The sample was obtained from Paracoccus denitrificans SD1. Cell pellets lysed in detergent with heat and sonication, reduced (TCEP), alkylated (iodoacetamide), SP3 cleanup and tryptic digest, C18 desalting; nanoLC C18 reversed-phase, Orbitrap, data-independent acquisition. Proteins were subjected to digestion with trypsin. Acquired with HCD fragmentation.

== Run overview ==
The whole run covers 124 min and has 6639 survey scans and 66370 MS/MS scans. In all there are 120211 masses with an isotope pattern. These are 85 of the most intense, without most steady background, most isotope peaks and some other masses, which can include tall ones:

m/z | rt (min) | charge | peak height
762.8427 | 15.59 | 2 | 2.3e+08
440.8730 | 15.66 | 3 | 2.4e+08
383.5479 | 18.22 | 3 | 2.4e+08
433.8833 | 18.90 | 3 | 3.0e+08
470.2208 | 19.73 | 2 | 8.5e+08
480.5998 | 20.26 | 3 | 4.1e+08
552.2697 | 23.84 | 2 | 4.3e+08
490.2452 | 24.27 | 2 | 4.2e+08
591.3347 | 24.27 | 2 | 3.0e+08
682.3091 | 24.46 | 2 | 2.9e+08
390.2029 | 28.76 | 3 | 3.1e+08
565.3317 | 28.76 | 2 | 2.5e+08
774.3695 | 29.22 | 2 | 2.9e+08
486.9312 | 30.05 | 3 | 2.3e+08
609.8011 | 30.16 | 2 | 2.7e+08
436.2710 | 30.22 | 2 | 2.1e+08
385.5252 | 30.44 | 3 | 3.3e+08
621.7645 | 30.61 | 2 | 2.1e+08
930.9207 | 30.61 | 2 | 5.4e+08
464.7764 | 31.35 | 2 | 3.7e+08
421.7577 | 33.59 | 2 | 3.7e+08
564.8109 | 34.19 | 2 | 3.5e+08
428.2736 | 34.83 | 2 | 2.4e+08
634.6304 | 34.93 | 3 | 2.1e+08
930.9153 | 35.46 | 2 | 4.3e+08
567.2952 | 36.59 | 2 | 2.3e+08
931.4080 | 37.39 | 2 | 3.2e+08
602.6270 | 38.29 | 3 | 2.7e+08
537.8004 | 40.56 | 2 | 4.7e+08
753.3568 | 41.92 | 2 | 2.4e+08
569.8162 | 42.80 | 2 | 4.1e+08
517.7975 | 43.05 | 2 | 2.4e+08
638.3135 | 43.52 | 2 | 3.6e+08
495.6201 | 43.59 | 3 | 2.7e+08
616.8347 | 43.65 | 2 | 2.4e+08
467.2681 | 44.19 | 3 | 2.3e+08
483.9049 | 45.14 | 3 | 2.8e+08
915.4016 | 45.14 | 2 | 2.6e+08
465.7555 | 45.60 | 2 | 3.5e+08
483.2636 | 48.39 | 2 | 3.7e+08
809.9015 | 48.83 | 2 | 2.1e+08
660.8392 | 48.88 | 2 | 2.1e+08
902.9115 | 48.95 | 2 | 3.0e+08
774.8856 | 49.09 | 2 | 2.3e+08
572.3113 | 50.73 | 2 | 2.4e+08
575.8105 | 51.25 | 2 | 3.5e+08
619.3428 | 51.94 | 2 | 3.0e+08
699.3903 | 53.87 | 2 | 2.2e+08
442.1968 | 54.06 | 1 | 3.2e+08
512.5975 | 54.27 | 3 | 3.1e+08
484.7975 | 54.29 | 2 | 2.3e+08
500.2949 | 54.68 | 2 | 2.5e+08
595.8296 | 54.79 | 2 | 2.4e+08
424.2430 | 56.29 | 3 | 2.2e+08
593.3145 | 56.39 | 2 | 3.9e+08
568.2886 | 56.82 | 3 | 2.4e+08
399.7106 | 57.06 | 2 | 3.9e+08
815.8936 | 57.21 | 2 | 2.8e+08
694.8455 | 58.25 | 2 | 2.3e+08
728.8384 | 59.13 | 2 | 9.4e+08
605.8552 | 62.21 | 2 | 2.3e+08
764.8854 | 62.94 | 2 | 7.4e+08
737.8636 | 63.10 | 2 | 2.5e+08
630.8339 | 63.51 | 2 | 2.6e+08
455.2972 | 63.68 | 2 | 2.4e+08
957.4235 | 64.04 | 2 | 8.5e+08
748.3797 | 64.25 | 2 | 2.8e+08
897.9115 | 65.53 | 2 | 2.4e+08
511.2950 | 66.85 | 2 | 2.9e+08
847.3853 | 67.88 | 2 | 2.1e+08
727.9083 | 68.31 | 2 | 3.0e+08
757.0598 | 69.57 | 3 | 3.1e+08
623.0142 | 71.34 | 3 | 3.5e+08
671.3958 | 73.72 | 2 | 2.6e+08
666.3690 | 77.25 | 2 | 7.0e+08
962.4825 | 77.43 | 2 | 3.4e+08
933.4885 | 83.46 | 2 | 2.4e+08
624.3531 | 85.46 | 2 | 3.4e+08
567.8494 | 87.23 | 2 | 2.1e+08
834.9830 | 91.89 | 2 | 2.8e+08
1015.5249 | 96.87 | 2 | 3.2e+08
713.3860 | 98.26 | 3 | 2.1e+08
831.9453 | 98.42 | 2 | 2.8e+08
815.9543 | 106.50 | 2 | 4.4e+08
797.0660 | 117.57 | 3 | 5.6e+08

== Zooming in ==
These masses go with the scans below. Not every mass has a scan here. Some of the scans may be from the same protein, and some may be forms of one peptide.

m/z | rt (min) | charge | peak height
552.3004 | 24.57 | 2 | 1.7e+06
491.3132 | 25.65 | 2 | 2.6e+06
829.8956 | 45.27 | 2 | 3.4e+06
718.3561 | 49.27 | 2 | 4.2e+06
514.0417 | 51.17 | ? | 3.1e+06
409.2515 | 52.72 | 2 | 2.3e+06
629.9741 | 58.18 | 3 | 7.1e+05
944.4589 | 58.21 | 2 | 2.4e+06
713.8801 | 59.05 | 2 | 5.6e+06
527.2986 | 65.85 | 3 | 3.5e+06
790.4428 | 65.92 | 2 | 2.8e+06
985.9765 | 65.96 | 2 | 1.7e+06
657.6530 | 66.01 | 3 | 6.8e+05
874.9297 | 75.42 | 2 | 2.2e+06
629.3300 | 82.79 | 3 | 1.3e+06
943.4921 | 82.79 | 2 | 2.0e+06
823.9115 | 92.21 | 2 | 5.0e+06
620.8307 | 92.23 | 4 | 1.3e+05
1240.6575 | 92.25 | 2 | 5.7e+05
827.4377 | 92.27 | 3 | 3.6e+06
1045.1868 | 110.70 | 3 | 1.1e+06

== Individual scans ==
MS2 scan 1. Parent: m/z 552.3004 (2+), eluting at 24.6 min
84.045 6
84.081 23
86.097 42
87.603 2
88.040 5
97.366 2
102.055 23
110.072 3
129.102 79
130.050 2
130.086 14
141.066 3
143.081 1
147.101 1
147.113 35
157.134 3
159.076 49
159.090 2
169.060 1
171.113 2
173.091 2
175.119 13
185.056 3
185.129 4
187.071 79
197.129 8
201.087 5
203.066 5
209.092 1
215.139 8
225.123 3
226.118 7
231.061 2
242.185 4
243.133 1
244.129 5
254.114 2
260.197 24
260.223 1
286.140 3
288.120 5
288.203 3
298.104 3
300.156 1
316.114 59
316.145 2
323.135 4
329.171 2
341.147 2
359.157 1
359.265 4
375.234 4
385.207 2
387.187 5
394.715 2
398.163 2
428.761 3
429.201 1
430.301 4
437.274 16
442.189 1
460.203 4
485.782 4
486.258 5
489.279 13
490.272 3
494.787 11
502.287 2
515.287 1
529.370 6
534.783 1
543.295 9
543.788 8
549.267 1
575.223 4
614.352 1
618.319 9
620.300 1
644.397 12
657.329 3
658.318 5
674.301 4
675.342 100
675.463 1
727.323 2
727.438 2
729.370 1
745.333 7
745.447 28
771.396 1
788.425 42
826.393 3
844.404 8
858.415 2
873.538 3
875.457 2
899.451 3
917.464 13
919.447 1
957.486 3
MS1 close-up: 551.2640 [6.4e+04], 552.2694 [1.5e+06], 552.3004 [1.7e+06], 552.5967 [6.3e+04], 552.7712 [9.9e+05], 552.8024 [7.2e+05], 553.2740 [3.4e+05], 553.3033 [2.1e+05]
Peptide call: DDKTDVAVLK
Est. probability: 0.99
From: Probable periplasmic serine endoprotease DegP-like (Pden_1382, A1B1T9)
Identified fragments:
y1-H2O 129.102
immonium L/I 86.097
y1 147.113
y7 745.447
y2 260.197
immonium K-NH3 84.081
y8 2+ 437.274
y1-NH3 130.086
y6 644.397
y9 2+ 494.787
p-H2O 2+ 543.295
b8 844.404
p-NH3 2+ 543.788
b7 745.333
y5 529.370
internal-TDVA 387.187
a1 88.040
b5 2+ 288.120
a2 203.066
y4 430.301
b6 674.301
y3 359.265
y2-H2O 242.185
y9-H2O 2+ 485.782
b4 460.203
y8-NH3 2+ 428.761
y8 873.538
b9 957.486
internal-DVA 286.140
b8-H2O 826.393
internal-DVAV 385.207
b3-H2O 341.147
y7-H2O 727.438
b7-H2O 727.323
b2 231.061
b4-H2O 442.189
b3 359.157
Likely co-fragmented peptide: DAEIGENSIR, charge 2, m/z 552.27; its peaks: y1 175.119, b2 187.071, y2 288.203, b3 316.114, y3 375.234, b4 429.201, y4 489.279, y5 618.319, y6 675.342, y7 788.425, y8 917.464

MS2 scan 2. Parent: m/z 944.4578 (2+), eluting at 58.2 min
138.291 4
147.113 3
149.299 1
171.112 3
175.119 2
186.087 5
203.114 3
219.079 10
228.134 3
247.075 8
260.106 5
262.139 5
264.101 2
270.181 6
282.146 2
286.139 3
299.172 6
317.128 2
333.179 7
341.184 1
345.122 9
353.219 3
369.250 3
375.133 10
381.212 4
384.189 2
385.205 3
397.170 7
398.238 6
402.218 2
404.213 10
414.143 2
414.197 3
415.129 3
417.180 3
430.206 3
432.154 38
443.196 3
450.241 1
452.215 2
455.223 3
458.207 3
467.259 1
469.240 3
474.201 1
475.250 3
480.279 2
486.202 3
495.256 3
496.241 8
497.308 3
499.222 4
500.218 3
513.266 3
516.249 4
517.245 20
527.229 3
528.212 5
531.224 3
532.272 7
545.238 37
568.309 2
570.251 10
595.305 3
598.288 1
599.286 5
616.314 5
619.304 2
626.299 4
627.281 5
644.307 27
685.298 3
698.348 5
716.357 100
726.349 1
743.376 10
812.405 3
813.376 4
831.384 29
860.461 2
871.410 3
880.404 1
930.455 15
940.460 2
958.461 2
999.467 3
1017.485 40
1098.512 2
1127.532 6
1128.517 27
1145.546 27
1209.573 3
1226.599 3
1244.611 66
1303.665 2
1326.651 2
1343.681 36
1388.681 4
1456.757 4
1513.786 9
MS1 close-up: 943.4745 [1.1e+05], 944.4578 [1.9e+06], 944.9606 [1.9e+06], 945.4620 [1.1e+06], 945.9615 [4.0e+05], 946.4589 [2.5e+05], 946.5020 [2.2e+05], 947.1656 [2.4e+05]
Peptide call: DMQGLVVQSVDPSGAAADK
Est. probability: 0.99
From: Probable periplasmic serine endoprotease DegP-like (Pden_1382, A1B1T9)
Identified fragments:
y8 716.357
y13 1244.611
y11 1017.485
b4 432.154
b5 545.238
y14 1343.681
y9 831.384
y12-NH3 1128.517
y12 1145.546
b6 644.307
a5 517.245
y10 930.455
b3 375.133
b7 743.376
y4 404.213
a2 219.079
y16 1513.786
b2 247.075
y6 532.272
y3 333.179
y12-H2O 1127.532
internal-GLV 270.181
internal-QGL 299.172
internal-QGLV 398.238
a6 616.314
internal-QG 186.087
internal-MQ 260.106
y2 262.139
y8-H2O 698.348
b5-NH3 528.212
b6-NH3 627.281
y15 1456.757
b6-H2O 626.299
y9-H2O 813.376
y5 475.250
internal-VQ 228.134
b5-H2O 527.229
y1 147.113
b4-NH3 415.129
internal-PSGAAA 455.223
internal-GLVV 369.250
internal-GL 171.112
y11-H2O 999.467
y13-H2O 1226.599
b9-H2O 940.460
b4-H2O 414.143
internal-MQG 317.128
y14-NH3 1326.651
y7 619.304
b9 958.461
internal-PSGAA 384.189
b7-NH3 726.349

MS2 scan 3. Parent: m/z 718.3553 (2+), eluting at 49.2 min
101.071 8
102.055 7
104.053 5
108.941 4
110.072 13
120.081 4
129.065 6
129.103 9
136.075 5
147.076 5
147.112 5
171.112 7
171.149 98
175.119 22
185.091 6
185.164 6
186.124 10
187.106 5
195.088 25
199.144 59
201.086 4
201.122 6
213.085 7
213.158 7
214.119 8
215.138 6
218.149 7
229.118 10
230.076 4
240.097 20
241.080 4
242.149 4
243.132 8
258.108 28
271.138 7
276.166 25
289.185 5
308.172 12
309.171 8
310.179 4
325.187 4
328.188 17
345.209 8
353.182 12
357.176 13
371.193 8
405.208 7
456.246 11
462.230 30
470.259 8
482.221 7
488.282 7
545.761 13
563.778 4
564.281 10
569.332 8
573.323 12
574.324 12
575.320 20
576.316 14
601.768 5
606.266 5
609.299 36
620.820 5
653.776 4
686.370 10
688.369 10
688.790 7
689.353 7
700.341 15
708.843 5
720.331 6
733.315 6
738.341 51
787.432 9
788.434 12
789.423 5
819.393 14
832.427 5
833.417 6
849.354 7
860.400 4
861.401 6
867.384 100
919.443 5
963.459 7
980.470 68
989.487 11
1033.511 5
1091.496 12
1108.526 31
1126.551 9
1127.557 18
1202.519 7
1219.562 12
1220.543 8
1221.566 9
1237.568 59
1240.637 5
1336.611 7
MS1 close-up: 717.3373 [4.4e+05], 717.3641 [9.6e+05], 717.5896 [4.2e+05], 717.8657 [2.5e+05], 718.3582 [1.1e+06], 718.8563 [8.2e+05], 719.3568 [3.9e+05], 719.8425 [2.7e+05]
Peptide call: VVEQLEEFGETR
Est. probability: 0.99
From: Probable periplasmic serine endoprotease DegP-like (Pden_1382, A1B1T9)
Identified fragments:
y7 867.384
a2 171.149
y8 980.470
y10 1237.568
b2 199.144
y6 738.341
y5 609.299
y9 1108.526
y4 462.230
internal-EQ 258.108
y2 276.166
y1 175.119
internal-EQ-H2O 240.097
b3 328.188
y9-H2O 2+ 545.761
internal-VEQ 357.176
internal-EQL-H2O 353.182
y10-H2O 1219.562
y9-NH3 1091.496
b4 456.246
internal-VE 229.118
y10-NH3 1220.543
internal-EQL 371.193
b5 569.332
internal-LE 243.132
internal-VEQL 470.259
immonium Q 101.071
y8-NH3 2+ 482.221
y3 405.208
immonium E 102.055
internal-VE-CO 201.122
y6-H2O 720.331
internal-LE-CO 215.138
immonium F 120.081
internal-QL 242.149
b3-H2O 310.179

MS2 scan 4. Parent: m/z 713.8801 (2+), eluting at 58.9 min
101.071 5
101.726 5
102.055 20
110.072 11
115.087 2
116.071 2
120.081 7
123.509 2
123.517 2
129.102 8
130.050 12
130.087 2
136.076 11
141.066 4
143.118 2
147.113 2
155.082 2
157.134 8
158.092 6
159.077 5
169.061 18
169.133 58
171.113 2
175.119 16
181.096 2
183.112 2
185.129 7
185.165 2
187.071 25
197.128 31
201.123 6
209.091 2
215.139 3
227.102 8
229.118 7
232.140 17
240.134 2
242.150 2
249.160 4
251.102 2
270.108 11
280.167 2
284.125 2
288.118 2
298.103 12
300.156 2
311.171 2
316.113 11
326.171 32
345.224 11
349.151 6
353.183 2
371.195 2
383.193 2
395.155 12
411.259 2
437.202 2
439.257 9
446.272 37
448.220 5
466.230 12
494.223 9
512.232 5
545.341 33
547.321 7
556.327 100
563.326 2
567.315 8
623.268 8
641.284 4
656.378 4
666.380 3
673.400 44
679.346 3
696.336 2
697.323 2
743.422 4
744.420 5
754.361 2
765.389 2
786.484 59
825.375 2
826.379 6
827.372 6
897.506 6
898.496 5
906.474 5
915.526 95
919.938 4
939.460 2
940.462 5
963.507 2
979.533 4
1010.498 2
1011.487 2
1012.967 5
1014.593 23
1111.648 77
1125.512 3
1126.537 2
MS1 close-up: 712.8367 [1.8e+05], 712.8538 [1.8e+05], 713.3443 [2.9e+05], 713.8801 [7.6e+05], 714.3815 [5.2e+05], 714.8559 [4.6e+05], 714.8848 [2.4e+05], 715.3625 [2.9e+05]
Peptide call: EGEPVELQVTLGR
Est. probability: 0.99
From: Probable periplasmic serine endoprotease DegP-like (Pden_1382, A1B1T9)
Identified fragments:
y10 2+ 556.327
y8 915.526
y10 1111.648
y7 786.484
internal-PV-CO 169.133
y6 673.400
y4 446.272
y5 545.341
internal-EPV 326.171
internal-PV 197.128
b2 187.071
y9 1014.593
a1 102.055
b2-H2O 169.061
y2 232.140
y1 175.119
b3-H2O 298.103
b4-H2O 395.155
b3 316.113
y3 345.224
b5-H2O 494.223
internal-PVEL 439.257
internal-EP 227.102
internal-PVELQ 567.315
b6-H2O 623.268
internal-VE 229.118
y10-H2O 2+ 547.321
y1-NH3 158.092
internal-VT 201.123
y8-H2O 897.506
immonium Q 101.071
b5 512.232
y8-NH3 898.496
a2 159.077
y6-NH3 656.378
b6 641.284
internal-TL 215.139
internal-PVELQV 666.380
internal-GEP 284.125
internal-ELQ-H2O 353.183
b7 754.361
internal-ELQ 371.195
internal-GEPV 383.193
internal-LG-CO 143.118
a3 288.118
internal-LQ 242.150
internal-VT-H2O 183.112
internal-LG 171.113
internal-EP-H2O 209.091

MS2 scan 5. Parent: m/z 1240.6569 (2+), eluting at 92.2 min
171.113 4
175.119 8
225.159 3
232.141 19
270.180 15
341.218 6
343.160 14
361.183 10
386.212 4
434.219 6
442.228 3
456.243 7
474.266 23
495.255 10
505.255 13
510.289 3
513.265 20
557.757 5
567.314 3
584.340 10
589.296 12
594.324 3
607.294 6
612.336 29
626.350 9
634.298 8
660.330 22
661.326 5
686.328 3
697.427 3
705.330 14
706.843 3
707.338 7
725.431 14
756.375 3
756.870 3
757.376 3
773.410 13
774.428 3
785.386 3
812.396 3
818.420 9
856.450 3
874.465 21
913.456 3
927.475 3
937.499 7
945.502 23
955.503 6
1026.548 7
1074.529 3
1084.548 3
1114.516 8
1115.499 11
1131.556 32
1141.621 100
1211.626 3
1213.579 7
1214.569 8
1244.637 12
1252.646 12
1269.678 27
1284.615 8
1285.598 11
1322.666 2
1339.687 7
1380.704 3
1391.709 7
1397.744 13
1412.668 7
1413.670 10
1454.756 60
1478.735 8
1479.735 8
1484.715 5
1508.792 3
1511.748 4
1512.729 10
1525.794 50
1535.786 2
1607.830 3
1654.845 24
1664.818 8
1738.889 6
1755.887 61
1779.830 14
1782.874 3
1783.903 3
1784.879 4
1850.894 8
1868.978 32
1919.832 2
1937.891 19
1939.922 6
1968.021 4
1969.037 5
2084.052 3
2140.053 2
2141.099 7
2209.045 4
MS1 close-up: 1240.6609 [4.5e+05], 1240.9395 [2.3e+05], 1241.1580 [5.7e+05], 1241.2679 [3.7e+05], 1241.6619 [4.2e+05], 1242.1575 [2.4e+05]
Peptide call: GLVAGDVITEAGQQPVATLADLEGR
Est. probability: 0.99
From: Probable periplasmic serine endoprotease DegP-like (Pden_1382, A1B1T9)
Identified fragments:
y11 1141.621
y17 1755.887
y14 1454.756
y15 1525.794
y18 1868.978
b7 612.336
y12 1269.678
y16 1654.845
y4 474.266
y9 945.502
y6 660.330
y8 874.465
b6 513.265
y2 232.141
b3 270.180
internal-VAGD 343.160
y7 773.410
y13 1397.744
y5 589.296
y12-NH3 1252.646
b6-H2O 495.255
a7 584.340
y3 361.183
y1 175.119
b11 1026.548
b14 1339.687
b10-H2O 937.499
b4 341.218
b10 955.503
y19 13C 1969.037
b2 171.113
y19 1968.021
y13-NH3 1380.704
b7-H2O 594.324
b13 1211.626
y8-H2O 856.450
b16 1535.786
b14-NH3 1322.666

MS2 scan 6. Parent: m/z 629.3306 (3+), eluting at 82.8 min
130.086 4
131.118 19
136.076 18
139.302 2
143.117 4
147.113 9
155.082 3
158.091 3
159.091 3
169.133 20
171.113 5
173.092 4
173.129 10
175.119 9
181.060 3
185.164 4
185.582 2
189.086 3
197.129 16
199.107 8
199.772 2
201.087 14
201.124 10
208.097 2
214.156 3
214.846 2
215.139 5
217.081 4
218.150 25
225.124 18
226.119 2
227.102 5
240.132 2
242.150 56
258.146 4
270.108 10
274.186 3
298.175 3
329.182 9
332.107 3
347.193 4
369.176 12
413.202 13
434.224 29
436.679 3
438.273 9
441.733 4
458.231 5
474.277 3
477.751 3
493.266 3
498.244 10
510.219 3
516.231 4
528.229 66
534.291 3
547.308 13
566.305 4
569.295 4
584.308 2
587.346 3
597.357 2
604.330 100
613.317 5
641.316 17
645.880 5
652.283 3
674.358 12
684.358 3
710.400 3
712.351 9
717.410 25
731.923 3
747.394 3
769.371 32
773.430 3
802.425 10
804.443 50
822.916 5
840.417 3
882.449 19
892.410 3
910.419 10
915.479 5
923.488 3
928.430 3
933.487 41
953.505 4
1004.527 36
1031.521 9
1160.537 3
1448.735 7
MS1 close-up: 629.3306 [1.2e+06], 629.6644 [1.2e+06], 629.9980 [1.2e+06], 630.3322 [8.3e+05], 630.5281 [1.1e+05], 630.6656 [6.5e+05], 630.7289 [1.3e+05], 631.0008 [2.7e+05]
Peptide call: IQPVTDDIAESLGLSEAK
Est. probability: 0.99
From: Probable periplasmic serine endoprotease DegP-like (Pden_1382, A1B1T9)
Identified fragments:
y6 604.330
internal-PVTDD 528.229
b2 242.150
y8 804.443
y9 933.487
y10 1004.527
b7 769.371
y4 434.224
y2 218.150
y7 717.410
internal-PV-CO 169.133
b8 882.449
b2-NH3 225.124
internal-PVTDDI 641.316
internal-PV 197.129
internal-AE 201.087
internal-PVTD 413.202
y5 547.308
y2-NH3 201.124
y1 147.113
b4 438.273
y3-H2O 329.182
internal-LG 171.113
y9-H2O 915.479
y16 2+ 822.916
internal-AE-CO 173.092
internal-TD 217.081
y3 347.193
internal-SLG 258.146
internal-LG-CO 143.117
y1-NH3 130.086
a2 214.156
internal-TDD 332.107
internal-PVT 298.175
internal-TD-CO 189.086
internal-QP 226.119
internal-SLG-H2O 240.132

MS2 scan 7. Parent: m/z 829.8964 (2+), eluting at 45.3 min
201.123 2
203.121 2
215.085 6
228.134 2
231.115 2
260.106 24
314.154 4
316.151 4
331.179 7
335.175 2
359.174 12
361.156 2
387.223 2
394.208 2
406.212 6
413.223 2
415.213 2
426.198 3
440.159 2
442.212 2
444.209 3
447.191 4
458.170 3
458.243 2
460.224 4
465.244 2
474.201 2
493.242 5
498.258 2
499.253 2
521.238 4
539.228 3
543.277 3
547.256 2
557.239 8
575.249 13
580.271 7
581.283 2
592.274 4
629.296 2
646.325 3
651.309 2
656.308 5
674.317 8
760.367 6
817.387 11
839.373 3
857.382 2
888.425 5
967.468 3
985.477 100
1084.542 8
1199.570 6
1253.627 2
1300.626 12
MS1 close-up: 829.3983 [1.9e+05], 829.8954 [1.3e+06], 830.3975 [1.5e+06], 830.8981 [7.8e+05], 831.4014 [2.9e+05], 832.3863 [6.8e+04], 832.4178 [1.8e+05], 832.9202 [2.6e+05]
Peptide call: GAMVTDVPAGPAADAGMK
Est. probability: 0.99
From: Probable periplasmic serine endoprotease DegP-like (Pden_1382, A1B1T9)
Identified fragments:
y11 985.477
b3 260.106
b6 575.249
b4 359.174
y14 1300.626
y9 817.387
y12 1084.542
b7 674.317
b6-H2O 557.239
a4 331.179
y4 406.212
y8 760.367
y13 1199.570
y10 888.425
b7-H2O 656.308
y11 2+ 493.242
internal-MVTD 447.191
b5 460.224
y6 592.274
internal-VTD 316.151
y5 521.238
a7 646.325
y11-H2O 967.468
internal-PAADA 426.198
internal-MV-CO 203.121
internal-MV 231.115
y3 335.175
a6 547.256
internal-VT 201.123
internal-PAGPAA 465.244
internal-PAGPA 394.208
b5-H2O 442.212

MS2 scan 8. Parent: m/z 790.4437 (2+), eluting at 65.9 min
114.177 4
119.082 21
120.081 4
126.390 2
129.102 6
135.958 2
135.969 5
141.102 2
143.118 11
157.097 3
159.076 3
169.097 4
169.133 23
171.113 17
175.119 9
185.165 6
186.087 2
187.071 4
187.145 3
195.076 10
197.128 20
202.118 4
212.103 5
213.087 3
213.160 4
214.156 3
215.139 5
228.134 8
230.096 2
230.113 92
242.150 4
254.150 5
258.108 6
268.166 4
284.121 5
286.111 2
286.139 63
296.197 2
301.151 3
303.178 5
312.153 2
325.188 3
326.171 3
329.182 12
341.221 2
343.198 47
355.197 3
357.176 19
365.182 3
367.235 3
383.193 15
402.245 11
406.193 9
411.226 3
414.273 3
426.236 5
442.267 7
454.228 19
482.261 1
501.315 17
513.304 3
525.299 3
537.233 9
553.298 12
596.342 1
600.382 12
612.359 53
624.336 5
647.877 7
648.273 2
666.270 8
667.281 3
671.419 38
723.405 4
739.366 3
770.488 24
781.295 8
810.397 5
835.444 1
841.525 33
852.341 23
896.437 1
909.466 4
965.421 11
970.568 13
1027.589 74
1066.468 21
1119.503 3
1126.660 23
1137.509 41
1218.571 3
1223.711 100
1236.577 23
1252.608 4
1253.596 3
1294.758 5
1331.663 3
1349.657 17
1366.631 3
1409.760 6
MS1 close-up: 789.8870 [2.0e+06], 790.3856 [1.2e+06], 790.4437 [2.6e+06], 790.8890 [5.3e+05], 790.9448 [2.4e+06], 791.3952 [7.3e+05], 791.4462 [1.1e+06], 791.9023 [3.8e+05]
Peptide call: VADAPVGEAVAVVVQR
Est. probability: 0.99
From: Probable periplasmic serine endoprotease DegP-like (Pden_1382, A1B1T9)
Identified fragments:
y12 1223.711
y10 1027.589
b3 286.139
y12 2+ 612.359
y6 671.419
y8 841.525
y7 770.488
internal-PV-CO 169.133
y11 1126.660
internal-PV 197.128
b5 454.228
b4 357.176
y4 501.315
b2 171.113
internal-DAPV 383.193
y9 970.568
y5 600.382
a4 329.182
b6 553.298
a2 143.118
y3 402.245
y1 175.119
internal-VQ 228.134
y13 2+ 647.877
internal-ADA 258.108
internal-VG-CO 129.102
a5 426.236
y2 303.178
y13 1294.758
internal-PVG 254.150
internal-DAP 284.121
b9 810.397
internal-APV 268.166
internal-AVA 242.150
b10 909.466
internal-AD 187.071
internal-AP 169.097
internal-APVG 325.188
b8 739.366
a6 525.299
internal-VG 157.097
internal-AD-CO 159.076
internal-AVAV 341.221
internal-AP-CO 141.102
Likely co-fragmented peptide: TQLVATLADEMGSDK, charge 2, m/z 789.89; its peaks: b2 230.113, b3 343.198, y4 406.193, b4 442.267, b5 513.304, y5 537.233, y8 852.341, y9 965.421, y10 1066.468, y11 1137.509, y12 1236.577, y13 1349.657

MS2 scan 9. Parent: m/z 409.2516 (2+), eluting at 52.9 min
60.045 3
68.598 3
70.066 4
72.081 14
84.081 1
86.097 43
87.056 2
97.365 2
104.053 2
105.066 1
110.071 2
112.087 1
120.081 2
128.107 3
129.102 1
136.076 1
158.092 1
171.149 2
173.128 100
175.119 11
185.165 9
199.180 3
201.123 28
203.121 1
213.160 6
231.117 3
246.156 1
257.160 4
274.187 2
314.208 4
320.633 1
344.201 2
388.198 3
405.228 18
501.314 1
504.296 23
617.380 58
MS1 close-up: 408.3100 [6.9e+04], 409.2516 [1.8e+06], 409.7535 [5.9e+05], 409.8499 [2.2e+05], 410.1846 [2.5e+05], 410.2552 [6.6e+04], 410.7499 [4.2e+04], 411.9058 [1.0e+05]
Peptide call: SILVMVR
Est. probability: 0.99
From: Probable periplasmic serine endoprotease DegP-like (Pden_1382, A1B1T9)
Identified fragments:
a2 173.128
y5 617.380
immonium L/I 86.097
b2 201.123
y4 504.296
y3 405.228
immonium V 72.081
y1 175.119
internal-LV-CO 185.165
internal-LV 213.160
y2-NH3 257.160
b3 314.208
y3-NH3 388.198
internal-VM 231.117
a1 60.045
y2 274.187
internal-LVM 344.201
immonium M 104.053
internal-VM-CO 203.121
y1-NH3 158.092
immonium R-NH3 112.087

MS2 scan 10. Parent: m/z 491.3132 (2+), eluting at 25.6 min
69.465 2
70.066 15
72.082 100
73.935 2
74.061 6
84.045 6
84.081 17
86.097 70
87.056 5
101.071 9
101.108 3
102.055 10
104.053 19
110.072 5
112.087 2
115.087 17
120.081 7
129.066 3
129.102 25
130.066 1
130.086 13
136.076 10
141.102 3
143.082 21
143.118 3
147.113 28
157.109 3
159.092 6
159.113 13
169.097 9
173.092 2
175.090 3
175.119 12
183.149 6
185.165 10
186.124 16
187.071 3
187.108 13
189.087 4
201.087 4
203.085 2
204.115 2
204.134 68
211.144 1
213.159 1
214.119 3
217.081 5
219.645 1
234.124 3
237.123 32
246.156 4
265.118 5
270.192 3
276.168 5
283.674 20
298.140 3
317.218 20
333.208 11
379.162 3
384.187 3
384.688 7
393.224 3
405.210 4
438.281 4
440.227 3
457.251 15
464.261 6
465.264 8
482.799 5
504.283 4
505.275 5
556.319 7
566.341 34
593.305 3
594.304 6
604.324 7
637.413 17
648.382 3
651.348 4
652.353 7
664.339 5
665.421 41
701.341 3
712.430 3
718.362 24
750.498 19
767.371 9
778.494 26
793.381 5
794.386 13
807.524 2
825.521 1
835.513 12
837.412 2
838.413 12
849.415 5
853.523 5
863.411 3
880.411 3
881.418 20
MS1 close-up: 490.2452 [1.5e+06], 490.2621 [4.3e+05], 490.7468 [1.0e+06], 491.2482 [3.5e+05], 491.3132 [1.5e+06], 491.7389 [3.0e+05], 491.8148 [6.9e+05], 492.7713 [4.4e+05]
Peptide call: RLPAQVIGK
Est. probability: 0.99
From: Probable periplasmic serine endoprotease DegP-like (Pden_1382, A1B1T9)
Identified fragments:
immonium V 72.082
immonium L/I 86.097
y2 204.134
b5 566.341
y1 147.113
b7 778.494
y1-H2O 129.102
b5 2+ 283.674
y3 317.218
a7 750.498
immonium K-NH3 84.081
y2-H2O 186.124
immonium P 70.066
y2-NH3 187.108
y1-NH3 130.086
b8 835.513
b6 2+ 333.208
internal-VI-CO 185.165
immonium Q 101.071
internal-PA 169.097
immonium Q-NH3 84.045
internal-LP-CO 183.149
p-NH3 2+ 482.799
b4 438.281
y7 712.430
b6-NH3 648.382
internal-PA-CO 141.102
b2 270.192
immonium K 101.108
immonium R-NH3 112.087
a8 807.524
internal-VI 213.159
y8 825.521
b4 2+ 219.645
internal-LP 211.144
Likely co-fragmented peptide: VSEAEAFAR, charge 2, m/z 490.25; its peaks: y1 175.119, y2 246.156, y3 393.224, y4 464.261, y5 593.305, y6 664.339, y7 793.381, y8 880.411

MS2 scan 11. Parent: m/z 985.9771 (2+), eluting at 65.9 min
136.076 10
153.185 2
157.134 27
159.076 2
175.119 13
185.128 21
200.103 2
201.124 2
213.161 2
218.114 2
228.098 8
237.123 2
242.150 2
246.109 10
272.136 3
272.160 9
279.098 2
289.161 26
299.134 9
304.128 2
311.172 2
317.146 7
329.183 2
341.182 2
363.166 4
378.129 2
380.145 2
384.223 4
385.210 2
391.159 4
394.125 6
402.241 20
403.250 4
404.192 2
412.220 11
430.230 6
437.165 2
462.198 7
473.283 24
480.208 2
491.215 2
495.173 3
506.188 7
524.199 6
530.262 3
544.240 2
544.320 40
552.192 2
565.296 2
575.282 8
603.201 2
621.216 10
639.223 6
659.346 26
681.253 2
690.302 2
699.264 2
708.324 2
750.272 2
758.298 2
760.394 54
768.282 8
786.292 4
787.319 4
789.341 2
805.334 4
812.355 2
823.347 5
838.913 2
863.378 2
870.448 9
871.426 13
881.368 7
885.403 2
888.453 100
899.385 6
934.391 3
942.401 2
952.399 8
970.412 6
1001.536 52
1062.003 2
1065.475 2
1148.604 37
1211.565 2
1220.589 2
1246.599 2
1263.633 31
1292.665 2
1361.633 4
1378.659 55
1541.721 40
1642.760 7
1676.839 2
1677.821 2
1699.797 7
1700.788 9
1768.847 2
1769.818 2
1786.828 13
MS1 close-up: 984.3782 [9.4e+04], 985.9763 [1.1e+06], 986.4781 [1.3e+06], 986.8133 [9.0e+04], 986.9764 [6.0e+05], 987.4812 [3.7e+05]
Peptide call: ALSGTYDDFIQTDAAINR
Est. probability: 0.99
From: Probable periplasmic serine endoprotease DegP-like (Pden_1382, A1B1T9)
Identified fragments:
y8 888.453
y12 1378.659
y7 760.394
y9 1001.536
y5 544.320
y13 1541.721
y10 1148.604
y11 1263.633
a2 157.134
y6 659.346
y2 289.161
y4 473.283
b2 185.128
y3 402.241
y8-NH3 871.426
y16 1786.828
y1 175.119
b5-H2O 412.220
immonium Y 136.076
internal-SGT 246.109
y8-H2O 870.448
b3 272.160
y15 13C 1700.788
internal-SGT-H2O 228.098
b9-H2O 952.399
b6-H2O 575.282
y14 1642.760
y15 1699.797
b5 430.230
internal-YDD 394.125
b9 970.412
b8 823.347
y12-NH3 1361.633
b8-H2O 805.334
y2-NH3 272.136
internal-TYDD 495.173
internal-YD 279.098
b7 708.324
internal-GTYD 437.165
b4 329.183
internal-DDF 378.129
internal-GT 159.076
y11-NH3 1246.599
internal-IQ 242.150
y16-NH3 2+ 885.403
internal-TYD 380.145
b7-H2O 690.302
b4-H2O 311.172
internal-DDFI 491.215
b11 1211.565
internal-LS 201.124

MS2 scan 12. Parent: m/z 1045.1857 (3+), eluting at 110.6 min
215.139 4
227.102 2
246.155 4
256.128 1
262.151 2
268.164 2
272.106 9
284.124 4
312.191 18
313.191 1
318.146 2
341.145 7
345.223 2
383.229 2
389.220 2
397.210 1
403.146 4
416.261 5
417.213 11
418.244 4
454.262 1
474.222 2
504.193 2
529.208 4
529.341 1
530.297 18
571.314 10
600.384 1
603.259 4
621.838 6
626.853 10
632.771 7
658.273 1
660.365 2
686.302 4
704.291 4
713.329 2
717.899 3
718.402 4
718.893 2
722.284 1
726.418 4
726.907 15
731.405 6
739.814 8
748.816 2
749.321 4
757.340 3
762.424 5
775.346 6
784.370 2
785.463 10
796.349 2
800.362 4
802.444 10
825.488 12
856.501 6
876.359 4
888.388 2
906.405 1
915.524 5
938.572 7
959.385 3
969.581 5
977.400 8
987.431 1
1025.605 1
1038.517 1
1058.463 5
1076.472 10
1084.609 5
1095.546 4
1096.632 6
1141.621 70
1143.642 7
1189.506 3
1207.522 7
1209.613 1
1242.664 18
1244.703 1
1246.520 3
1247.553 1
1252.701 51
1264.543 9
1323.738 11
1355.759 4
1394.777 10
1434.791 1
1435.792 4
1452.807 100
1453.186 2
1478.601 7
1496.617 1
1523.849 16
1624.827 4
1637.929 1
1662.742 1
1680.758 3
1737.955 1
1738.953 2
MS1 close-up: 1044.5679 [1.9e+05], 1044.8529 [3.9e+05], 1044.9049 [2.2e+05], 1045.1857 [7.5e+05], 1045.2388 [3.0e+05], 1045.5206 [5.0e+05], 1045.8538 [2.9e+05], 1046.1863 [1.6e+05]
Peptide call: VSSAEETASDVMGMTLAPLTPEIAAELGVSR as its M+1 isotope
Est. probability: 0.99
From: Probable periplasmic serine endoprotease DegP-like (Pden_1382, A1B1T9)
Identified fragments:
y14 1452.807
y11 1141.621
internal-PLT 312.191
y12 1242.664
y15 1523.849
y14 2+ 726.907
internal-MTLA 417.213
y8 802.444
y11 2+ 571.314
b11 1076.472
b13 1264.543
b10 977.400
b12 1207.522
b15-H2O 1478.601
b8 775.346
y12 2+ 621.838
y7 731.405
y15 2+ 762.424
y9 915.524
b11-H2O 1058.463
internal-TL 215.139
b7-H2O 686.302
y14-NH3 2+ 718.402
y13 1355.759
b6 603.259
y14-NH3 1435.792
y4 418.244
b8-H2O 757.340
b13-H2O 1246.520
b12-H2O 1189.506
b17 1680.758
y14-H2O 2+ 717.899
b10-H2O 959.385
b5 474.222
internal-PE 227.102
y17 13C 1738.953
internal-TLAP 383.229
y6 660.365
y2 262.151
b17-H2O 1662.742
b3-H2O 256.128
b15 1496.617
y17 1737.955
y14-H2O 1434.791

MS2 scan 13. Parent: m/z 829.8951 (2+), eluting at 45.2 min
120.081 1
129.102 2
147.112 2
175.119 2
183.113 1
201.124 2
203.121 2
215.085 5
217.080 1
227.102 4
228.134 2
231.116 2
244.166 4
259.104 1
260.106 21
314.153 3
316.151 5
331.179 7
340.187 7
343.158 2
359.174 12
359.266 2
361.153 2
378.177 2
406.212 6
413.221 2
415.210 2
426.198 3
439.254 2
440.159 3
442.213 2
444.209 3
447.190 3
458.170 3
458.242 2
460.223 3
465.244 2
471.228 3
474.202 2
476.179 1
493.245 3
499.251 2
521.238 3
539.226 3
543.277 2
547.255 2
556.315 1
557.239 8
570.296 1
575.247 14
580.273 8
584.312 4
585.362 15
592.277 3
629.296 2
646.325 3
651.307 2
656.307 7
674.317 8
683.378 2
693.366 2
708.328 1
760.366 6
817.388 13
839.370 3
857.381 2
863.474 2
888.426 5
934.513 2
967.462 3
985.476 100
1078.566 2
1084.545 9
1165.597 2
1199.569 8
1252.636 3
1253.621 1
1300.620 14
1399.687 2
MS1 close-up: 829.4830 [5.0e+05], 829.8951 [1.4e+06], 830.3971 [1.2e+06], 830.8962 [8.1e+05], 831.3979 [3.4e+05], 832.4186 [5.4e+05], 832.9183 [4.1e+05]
Same precursor as scan 7 and at about the same time. Recurring here: scan 7's y8, y9, y10, y11, y11 2+, y12, y13 and y14.
Peptide call: GAMVTDVPAGPAADAGMK
Est. probability: 0.99
From: Probable periplasmic serine endoprotease DegP-like (Pden_1382, A1B1T9)
Identified fragments:
y11 985.476
b3 260.106
y14 1300.620
b6 575.247
y9 817.388
b4 359.174
y12 1084.545
b7 674.317
y13 1199.569
b6-H2O 557.239
b7-H2O 656.307
a4 331.179
y8 760.366
y4 406.212
y10 888.426
internal-VTD 316.151
y5 521.238
y6 592.277
y11-H2O 967.462
internal-MVTD 447.190
b5 460.223
y11 2+ 493.245
a7 646.325
internal-PAADA 426.198
internal-MV-CO 203.121
y1-H2O 129.102
b5-H2O 442.213
y1 147.112
internal-PAGPAA 465.244
internal-VT 201.124
y15 1399.687
internal-MV 231.116
a6 547.255
internal-VT-H2O 183.113
internal-TD 217.080

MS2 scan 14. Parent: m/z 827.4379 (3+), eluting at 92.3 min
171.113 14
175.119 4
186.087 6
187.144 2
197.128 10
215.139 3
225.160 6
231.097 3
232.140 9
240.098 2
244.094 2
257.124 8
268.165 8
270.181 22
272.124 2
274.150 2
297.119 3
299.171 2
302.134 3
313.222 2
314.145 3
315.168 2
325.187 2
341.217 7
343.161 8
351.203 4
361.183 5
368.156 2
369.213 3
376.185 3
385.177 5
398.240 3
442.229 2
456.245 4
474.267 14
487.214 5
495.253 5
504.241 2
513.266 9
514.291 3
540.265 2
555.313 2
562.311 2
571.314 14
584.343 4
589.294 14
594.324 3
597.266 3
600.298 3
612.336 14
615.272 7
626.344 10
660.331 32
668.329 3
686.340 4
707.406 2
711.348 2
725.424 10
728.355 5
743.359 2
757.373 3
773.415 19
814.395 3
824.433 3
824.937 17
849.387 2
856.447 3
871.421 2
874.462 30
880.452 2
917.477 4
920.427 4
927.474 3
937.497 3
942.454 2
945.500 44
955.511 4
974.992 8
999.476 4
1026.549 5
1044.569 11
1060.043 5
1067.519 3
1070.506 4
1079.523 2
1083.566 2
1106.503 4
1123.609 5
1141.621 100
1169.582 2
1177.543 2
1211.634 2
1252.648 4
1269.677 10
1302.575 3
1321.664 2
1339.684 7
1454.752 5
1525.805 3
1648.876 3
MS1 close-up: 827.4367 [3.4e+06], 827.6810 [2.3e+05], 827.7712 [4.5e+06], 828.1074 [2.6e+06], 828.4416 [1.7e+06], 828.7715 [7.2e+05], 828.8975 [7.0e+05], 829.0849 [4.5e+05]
Same neutral mass as scan 5, at another charge and at about the same time. The peaks in common include scan 5's y6, y7, y8, y9, y11, y12, y14 and y15.
Peptide call: GLVAGDVITEAGQQPVATLADLEGR
Est. probability: 0.99
From: Probable periplasmic serine endoprotease DegP-like (Pden_1382, A1B1T9)
Identified fragments:
y11 1141.621
y9 945.500
y6 660.331
y8 874.462
b3 270.181
y7 773.415
b7 612.336
y5 589.294
y11 2+ 571.314
y4 474.267
b2 171.113
y10 1044.569
y12-H2O 2+ 626.344
y12 1269.677
internal-PV 197.128
b8 725.424
b6 513.266
y2 232.140
internal-QQ 257.124
internal-PVA 268.165
internal-VAGD 343.161
b14 1339.684
b4 341.217
internal-GQ 186.087
b6-H2O 495.253
y11-H2O 1123.609
y3 361.183
y14 1454.752
b11 1026.549
y1 175.119
y12-NH3 1252.648
b10 955.511
a7 584.343
y15 1525.805
b7-H2O 594.324
b10-H2O 937.497
internal-TEA 302.134
y8-H2O 856.447
internal-TE 231.097
internal-PVAT 369.213
b5 398.240
internal-IT 215.139
internal-GQQ 314.145
a4 313.222
y11-H2O 2+ 562.311
b13 1211.634
b14-H2O 1321.664
internal-AGD 244.094
internal-IT-CO 187.144
internal-QPV 325.187
b12 1083.566
b8-H2O 707.406
internal-GDV 272.124

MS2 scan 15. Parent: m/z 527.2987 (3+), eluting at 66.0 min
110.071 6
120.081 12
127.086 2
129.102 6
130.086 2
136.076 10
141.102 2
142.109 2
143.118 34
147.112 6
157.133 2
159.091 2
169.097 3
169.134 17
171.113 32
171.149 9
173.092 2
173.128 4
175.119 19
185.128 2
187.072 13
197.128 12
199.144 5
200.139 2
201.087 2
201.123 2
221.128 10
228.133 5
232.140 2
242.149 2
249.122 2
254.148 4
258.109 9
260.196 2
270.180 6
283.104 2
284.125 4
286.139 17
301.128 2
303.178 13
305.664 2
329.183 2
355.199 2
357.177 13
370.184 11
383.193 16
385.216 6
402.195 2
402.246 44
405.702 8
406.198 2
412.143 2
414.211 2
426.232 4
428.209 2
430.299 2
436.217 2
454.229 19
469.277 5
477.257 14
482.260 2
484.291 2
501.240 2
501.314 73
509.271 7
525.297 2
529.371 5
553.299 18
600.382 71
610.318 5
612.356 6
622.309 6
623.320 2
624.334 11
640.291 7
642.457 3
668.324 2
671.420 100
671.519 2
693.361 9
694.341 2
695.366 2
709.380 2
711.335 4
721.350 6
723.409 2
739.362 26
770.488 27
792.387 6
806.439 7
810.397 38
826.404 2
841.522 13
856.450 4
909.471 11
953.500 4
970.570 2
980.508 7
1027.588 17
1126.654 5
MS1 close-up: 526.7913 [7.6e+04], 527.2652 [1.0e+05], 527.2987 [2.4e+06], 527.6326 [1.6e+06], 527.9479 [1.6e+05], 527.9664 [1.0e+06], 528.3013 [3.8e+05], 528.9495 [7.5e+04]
Same neutral mass as scan 8, at another charge and at about the same time. Shared peaks include that scan's y5, y6, y7, y8, y9, y10, y11 and y12 2+.
Peptide call: VADAPVGEAVAVVVQR
Est. probability: 0.99
From: Probable periplasmic serine endoprotease DegP-like (Pden_1382, A1B1T9)
Identified fragments:
y6 671.420
y4 501.314
y5 600.382
y3 402.246
b9 810.397
a2 143.118
b2 171.113
y7 770.488
b8 739.362
b5 454.229
y1 175.119
b6 553.299
b3 286.139
y10 1027.588
internal-PV-CO 169.134
internal-DAPV 383.193
internal-AD 187.072
y2 303.178
y8 841.522
b4 357.177
internal-PV 197.128
b10 909.471
internal-ADA 258.109
internal-VV-CO 171.149
b11 980.508
y12 2+ 612.356
internal-VAV 270.180
y3-NH3 385.216
b8-H2O 721.350
b9-H2O 792.387
b7 610.318
internal-VV 199.144
internal-VQ 228.133
y11 1126.654
a5 426.232
internal-DAP 284.125
internal-PVG 254.148
internal-AP 169.097
internal-VQ-CO 200.139
b5-H2O 436.217
a4 329.183
internal-AVA 242.149
internal-EA 201.087
internal-AP-CO 141.102
internal-EA-CO 173.092
y9 970.570
y4-NH3 484.291

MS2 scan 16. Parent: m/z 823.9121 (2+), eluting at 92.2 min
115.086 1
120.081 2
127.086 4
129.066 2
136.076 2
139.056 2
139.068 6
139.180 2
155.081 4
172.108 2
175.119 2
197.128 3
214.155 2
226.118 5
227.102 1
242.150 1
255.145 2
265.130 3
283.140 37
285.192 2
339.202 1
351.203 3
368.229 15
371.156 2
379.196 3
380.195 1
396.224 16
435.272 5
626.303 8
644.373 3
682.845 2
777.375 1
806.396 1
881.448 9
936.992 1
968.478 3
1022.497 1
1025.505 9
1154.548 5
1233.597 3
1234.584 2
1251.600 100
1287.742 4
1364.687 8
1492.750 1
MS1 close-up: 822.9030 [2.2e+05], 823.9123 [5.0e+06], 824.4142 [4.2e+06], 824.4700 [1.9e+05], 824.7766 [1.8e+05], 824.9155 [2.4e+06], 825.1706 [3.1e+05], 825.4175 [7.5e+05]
Peptide call: GPQLPEGSPFSDLFR
Est. probability: 0.99
From: Probable periplasmic serine endoprotease DegP-like (Pden_1382, A1B1T9)
Identified fragments:
y11 1251.600
b3 283.140
b4 396.224
a4 368.229
y9 1025.505
y7 881.448
y11 2+ 626.303
y12 1364.687
internal-PQ 226.118
y3 435.272
y10 1154.548
b2 155.081
a2 127.086
y8 968.478
y11-H2O 1233.597
b4-NH3 379.196
b3-H2O 265.130
y1 175.119
y12 2+ 682.845
a3 255.145
internal-QL-CO 214.155
immonium F 120.081
internal-PEGS 371.156
y13 1492.750
internal-PE 227.102
internal-PQL 339.202
internal-QL 242.150

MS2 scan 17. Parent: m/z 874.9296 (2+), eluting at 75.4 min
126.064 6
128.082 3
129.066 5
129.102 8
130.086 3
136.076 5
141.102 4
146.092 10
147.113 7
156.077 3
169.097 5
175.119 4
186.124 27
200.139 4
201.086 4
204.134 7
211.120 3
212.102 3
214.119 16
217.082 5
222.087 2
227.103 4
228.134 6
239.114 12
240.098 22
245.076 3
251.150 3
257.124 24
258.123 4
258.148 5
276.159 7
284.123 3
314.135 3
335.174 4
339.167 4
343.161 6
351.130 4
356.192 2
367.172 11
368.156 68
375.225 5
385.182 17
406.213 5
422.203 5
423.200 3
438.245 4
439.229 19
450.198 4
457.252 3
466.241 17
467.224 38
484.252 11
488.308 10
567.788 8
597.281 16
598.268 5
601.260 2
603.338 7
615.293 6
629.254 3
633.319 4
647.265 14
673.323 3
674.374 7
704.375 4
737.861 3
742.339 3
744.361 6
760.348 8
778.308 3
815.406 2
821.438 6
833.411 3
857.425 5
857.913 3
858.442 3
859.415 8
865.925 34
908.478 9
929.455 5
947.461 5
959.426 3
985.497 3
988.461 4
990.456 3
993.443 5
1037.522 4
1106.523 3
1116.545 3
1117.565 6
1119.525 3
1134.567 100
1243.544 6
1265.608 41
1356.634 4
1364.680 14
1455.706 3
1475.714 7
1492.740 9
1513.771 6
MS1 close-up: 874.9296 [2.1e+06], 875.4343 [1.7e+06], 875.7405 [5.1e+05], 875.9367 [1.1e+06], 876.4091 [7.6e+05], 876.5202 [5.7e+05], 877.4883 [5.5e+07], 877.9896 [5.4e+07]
Peptide call: QQQVMPESFADLVEK
Est. probability: 0.99
From: Probable periplasmic serine endoprotease DegP-like (Pden_1382, A1B1T9)
Identified fragments:
y10 1134.567
b3-NH3 368.156
y11 1265.608
b4-NH3 467.224
p-H2O 2+ 865.925
b2 257.124
b2-NH3 240.098
b3 385.182
b4-H2O 466.241
b5-H2O 597.281
internal-PESFAD 647.265
y12 1364.680
b2-H2O 239.114
b3-H2O 367.172
b4 484.252
y4 488.308
y13 1492.740
y8 908.478
y1-H2O 129.102
y10 2+ 567.788
y5 603.338
y1 147.113
y13-NH3 1475.714
y6 674.374
y2 276.159
internal-QV 228.134
y7 821.438
b11-H2O 1243.544
b5 615.293
y3 375.225
y2-H2O 258.148
b5-NH3 598.268
internal-ES 217.082
y9 1037.522
b12-H2O 1356.634
internal-PE 227.103
internal-QV-CO 200.139
y10-H2O 1116.545
b13-H2O 1455.706
y1-NH3 130.086
internal-PES 314.135
y13-H2O 2+ 737.861
internal-QQV 356.192

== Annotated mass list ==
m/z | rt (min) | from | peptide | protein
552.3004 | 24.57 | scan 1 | DDKTDVAVLK | Probable periplasmic serine endoprotease DegP-like (A1B1T9)
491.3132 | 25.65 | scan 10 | RLPAQVIGK | Probable periplasmic serine endoprotease DegP-like (A1B1T9)
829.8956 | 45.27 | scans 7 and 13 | GAMVTDVPAGPAADAGMK | Probable periplasmic serine endoprotease DegP-like (A1B1T9)
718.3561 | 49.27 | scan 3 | VVEQLEEFGETR | Probable periplasmic serine endoprotease DegP-like (A1B1T9)
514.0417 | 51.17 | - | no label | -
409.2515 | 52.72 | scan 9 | SILVMVR | Probable periplasmic serine endoprotease DegP-like (A1B1T9)
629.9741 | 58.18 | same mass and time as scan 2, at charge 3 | DMQGLVVQSVDPSGAAADK | Probable periplasmic serine endoprotease DegP-like (A1B1T9)
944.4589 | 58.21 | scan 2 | DMQGLVVQSVDPSGAAADK | Probable periplasmic serine endoprotease DegP-like (A1B1T9)
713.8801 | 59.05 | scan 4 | EGEPVELQVTLGR | Probable periplasmic serine endoprotease DegP-like (A1B1T9)
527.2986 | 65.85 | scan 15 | VADAPVGEAVAVVVQR | Probable periplasmic serine endoprotease DegP-like (A1B1T9)
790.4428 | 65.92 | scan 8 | VADAPVGEAVAVVVQR | Probable periplasmic serine endoprotease DegP-like (A1B1T9)
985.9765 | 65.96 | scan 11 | ALSGTYDDFIQTDAAINR | Probable periplasmic serine endoprotease DegP-like (A1B1T9)
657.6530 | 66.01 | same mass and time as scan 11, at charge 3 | ALSGTYDDFIQTDAAINR | Probable periplasmic serine endoprotease DegP-like (A1B1T9)
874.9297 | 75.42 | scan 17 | QQQVMPESFADLVEK | Probable periplasmic serine endoprotease DegP-like (A1B1T9)
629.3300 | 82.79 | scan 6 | IQPVTDDIAESLGLSEAK | Probable periplasmic serine endoprotease DegP-like (A1B1T9)
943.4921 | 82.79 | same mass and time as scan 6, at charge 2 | IQPVTDDIAESLGLSEAK | Probable periplasmic serine endoprotease DegP-like (A1B1T9)
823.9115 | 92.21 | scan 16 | GPQLPEGSPFSDLFR | Probable periplasmic serine endoprotease DegP-like (A1B1T9)
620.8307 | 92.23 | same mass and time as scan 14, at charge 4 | GLVAGDVITEAGQQPVATLADLEGR | Probable periplasmic serine endoprotease DegP-like (A1B1T9)
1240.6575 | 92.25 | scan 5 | GLVAGDVITEAGQQPVATLADLEGR | Probable periplasmic serine endoprotease DegP-like (A1B1T9)
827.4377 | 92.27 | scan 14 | GLVAGDVITEAGQQPVATLADLEGR | Probable periplasmic serine endoprotease DegP-like (A1B1T9)
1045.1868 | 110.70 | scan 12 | VSSAEETASDVMGMTLAPLTPEIAAELGVSR as its M+1 isotope | Probable periplasmic serine endoprotease DegP-like (A1B1T9)

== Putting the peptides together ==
- Scans 1, 2, 3, 4, 5, 6, 7, 8, 9, 10, 11, 12, 13, 14, 15, 16 and 17: 14 peptides of Probable periplasmic serine endoprotease DegP-like (Pden_1382, A1B1T9). These scans cover residues 56-70, 91-105, 167-185, 233-250, 293-304, 312-347, 370-398, 410-484 and 495-501 of its 514 residues.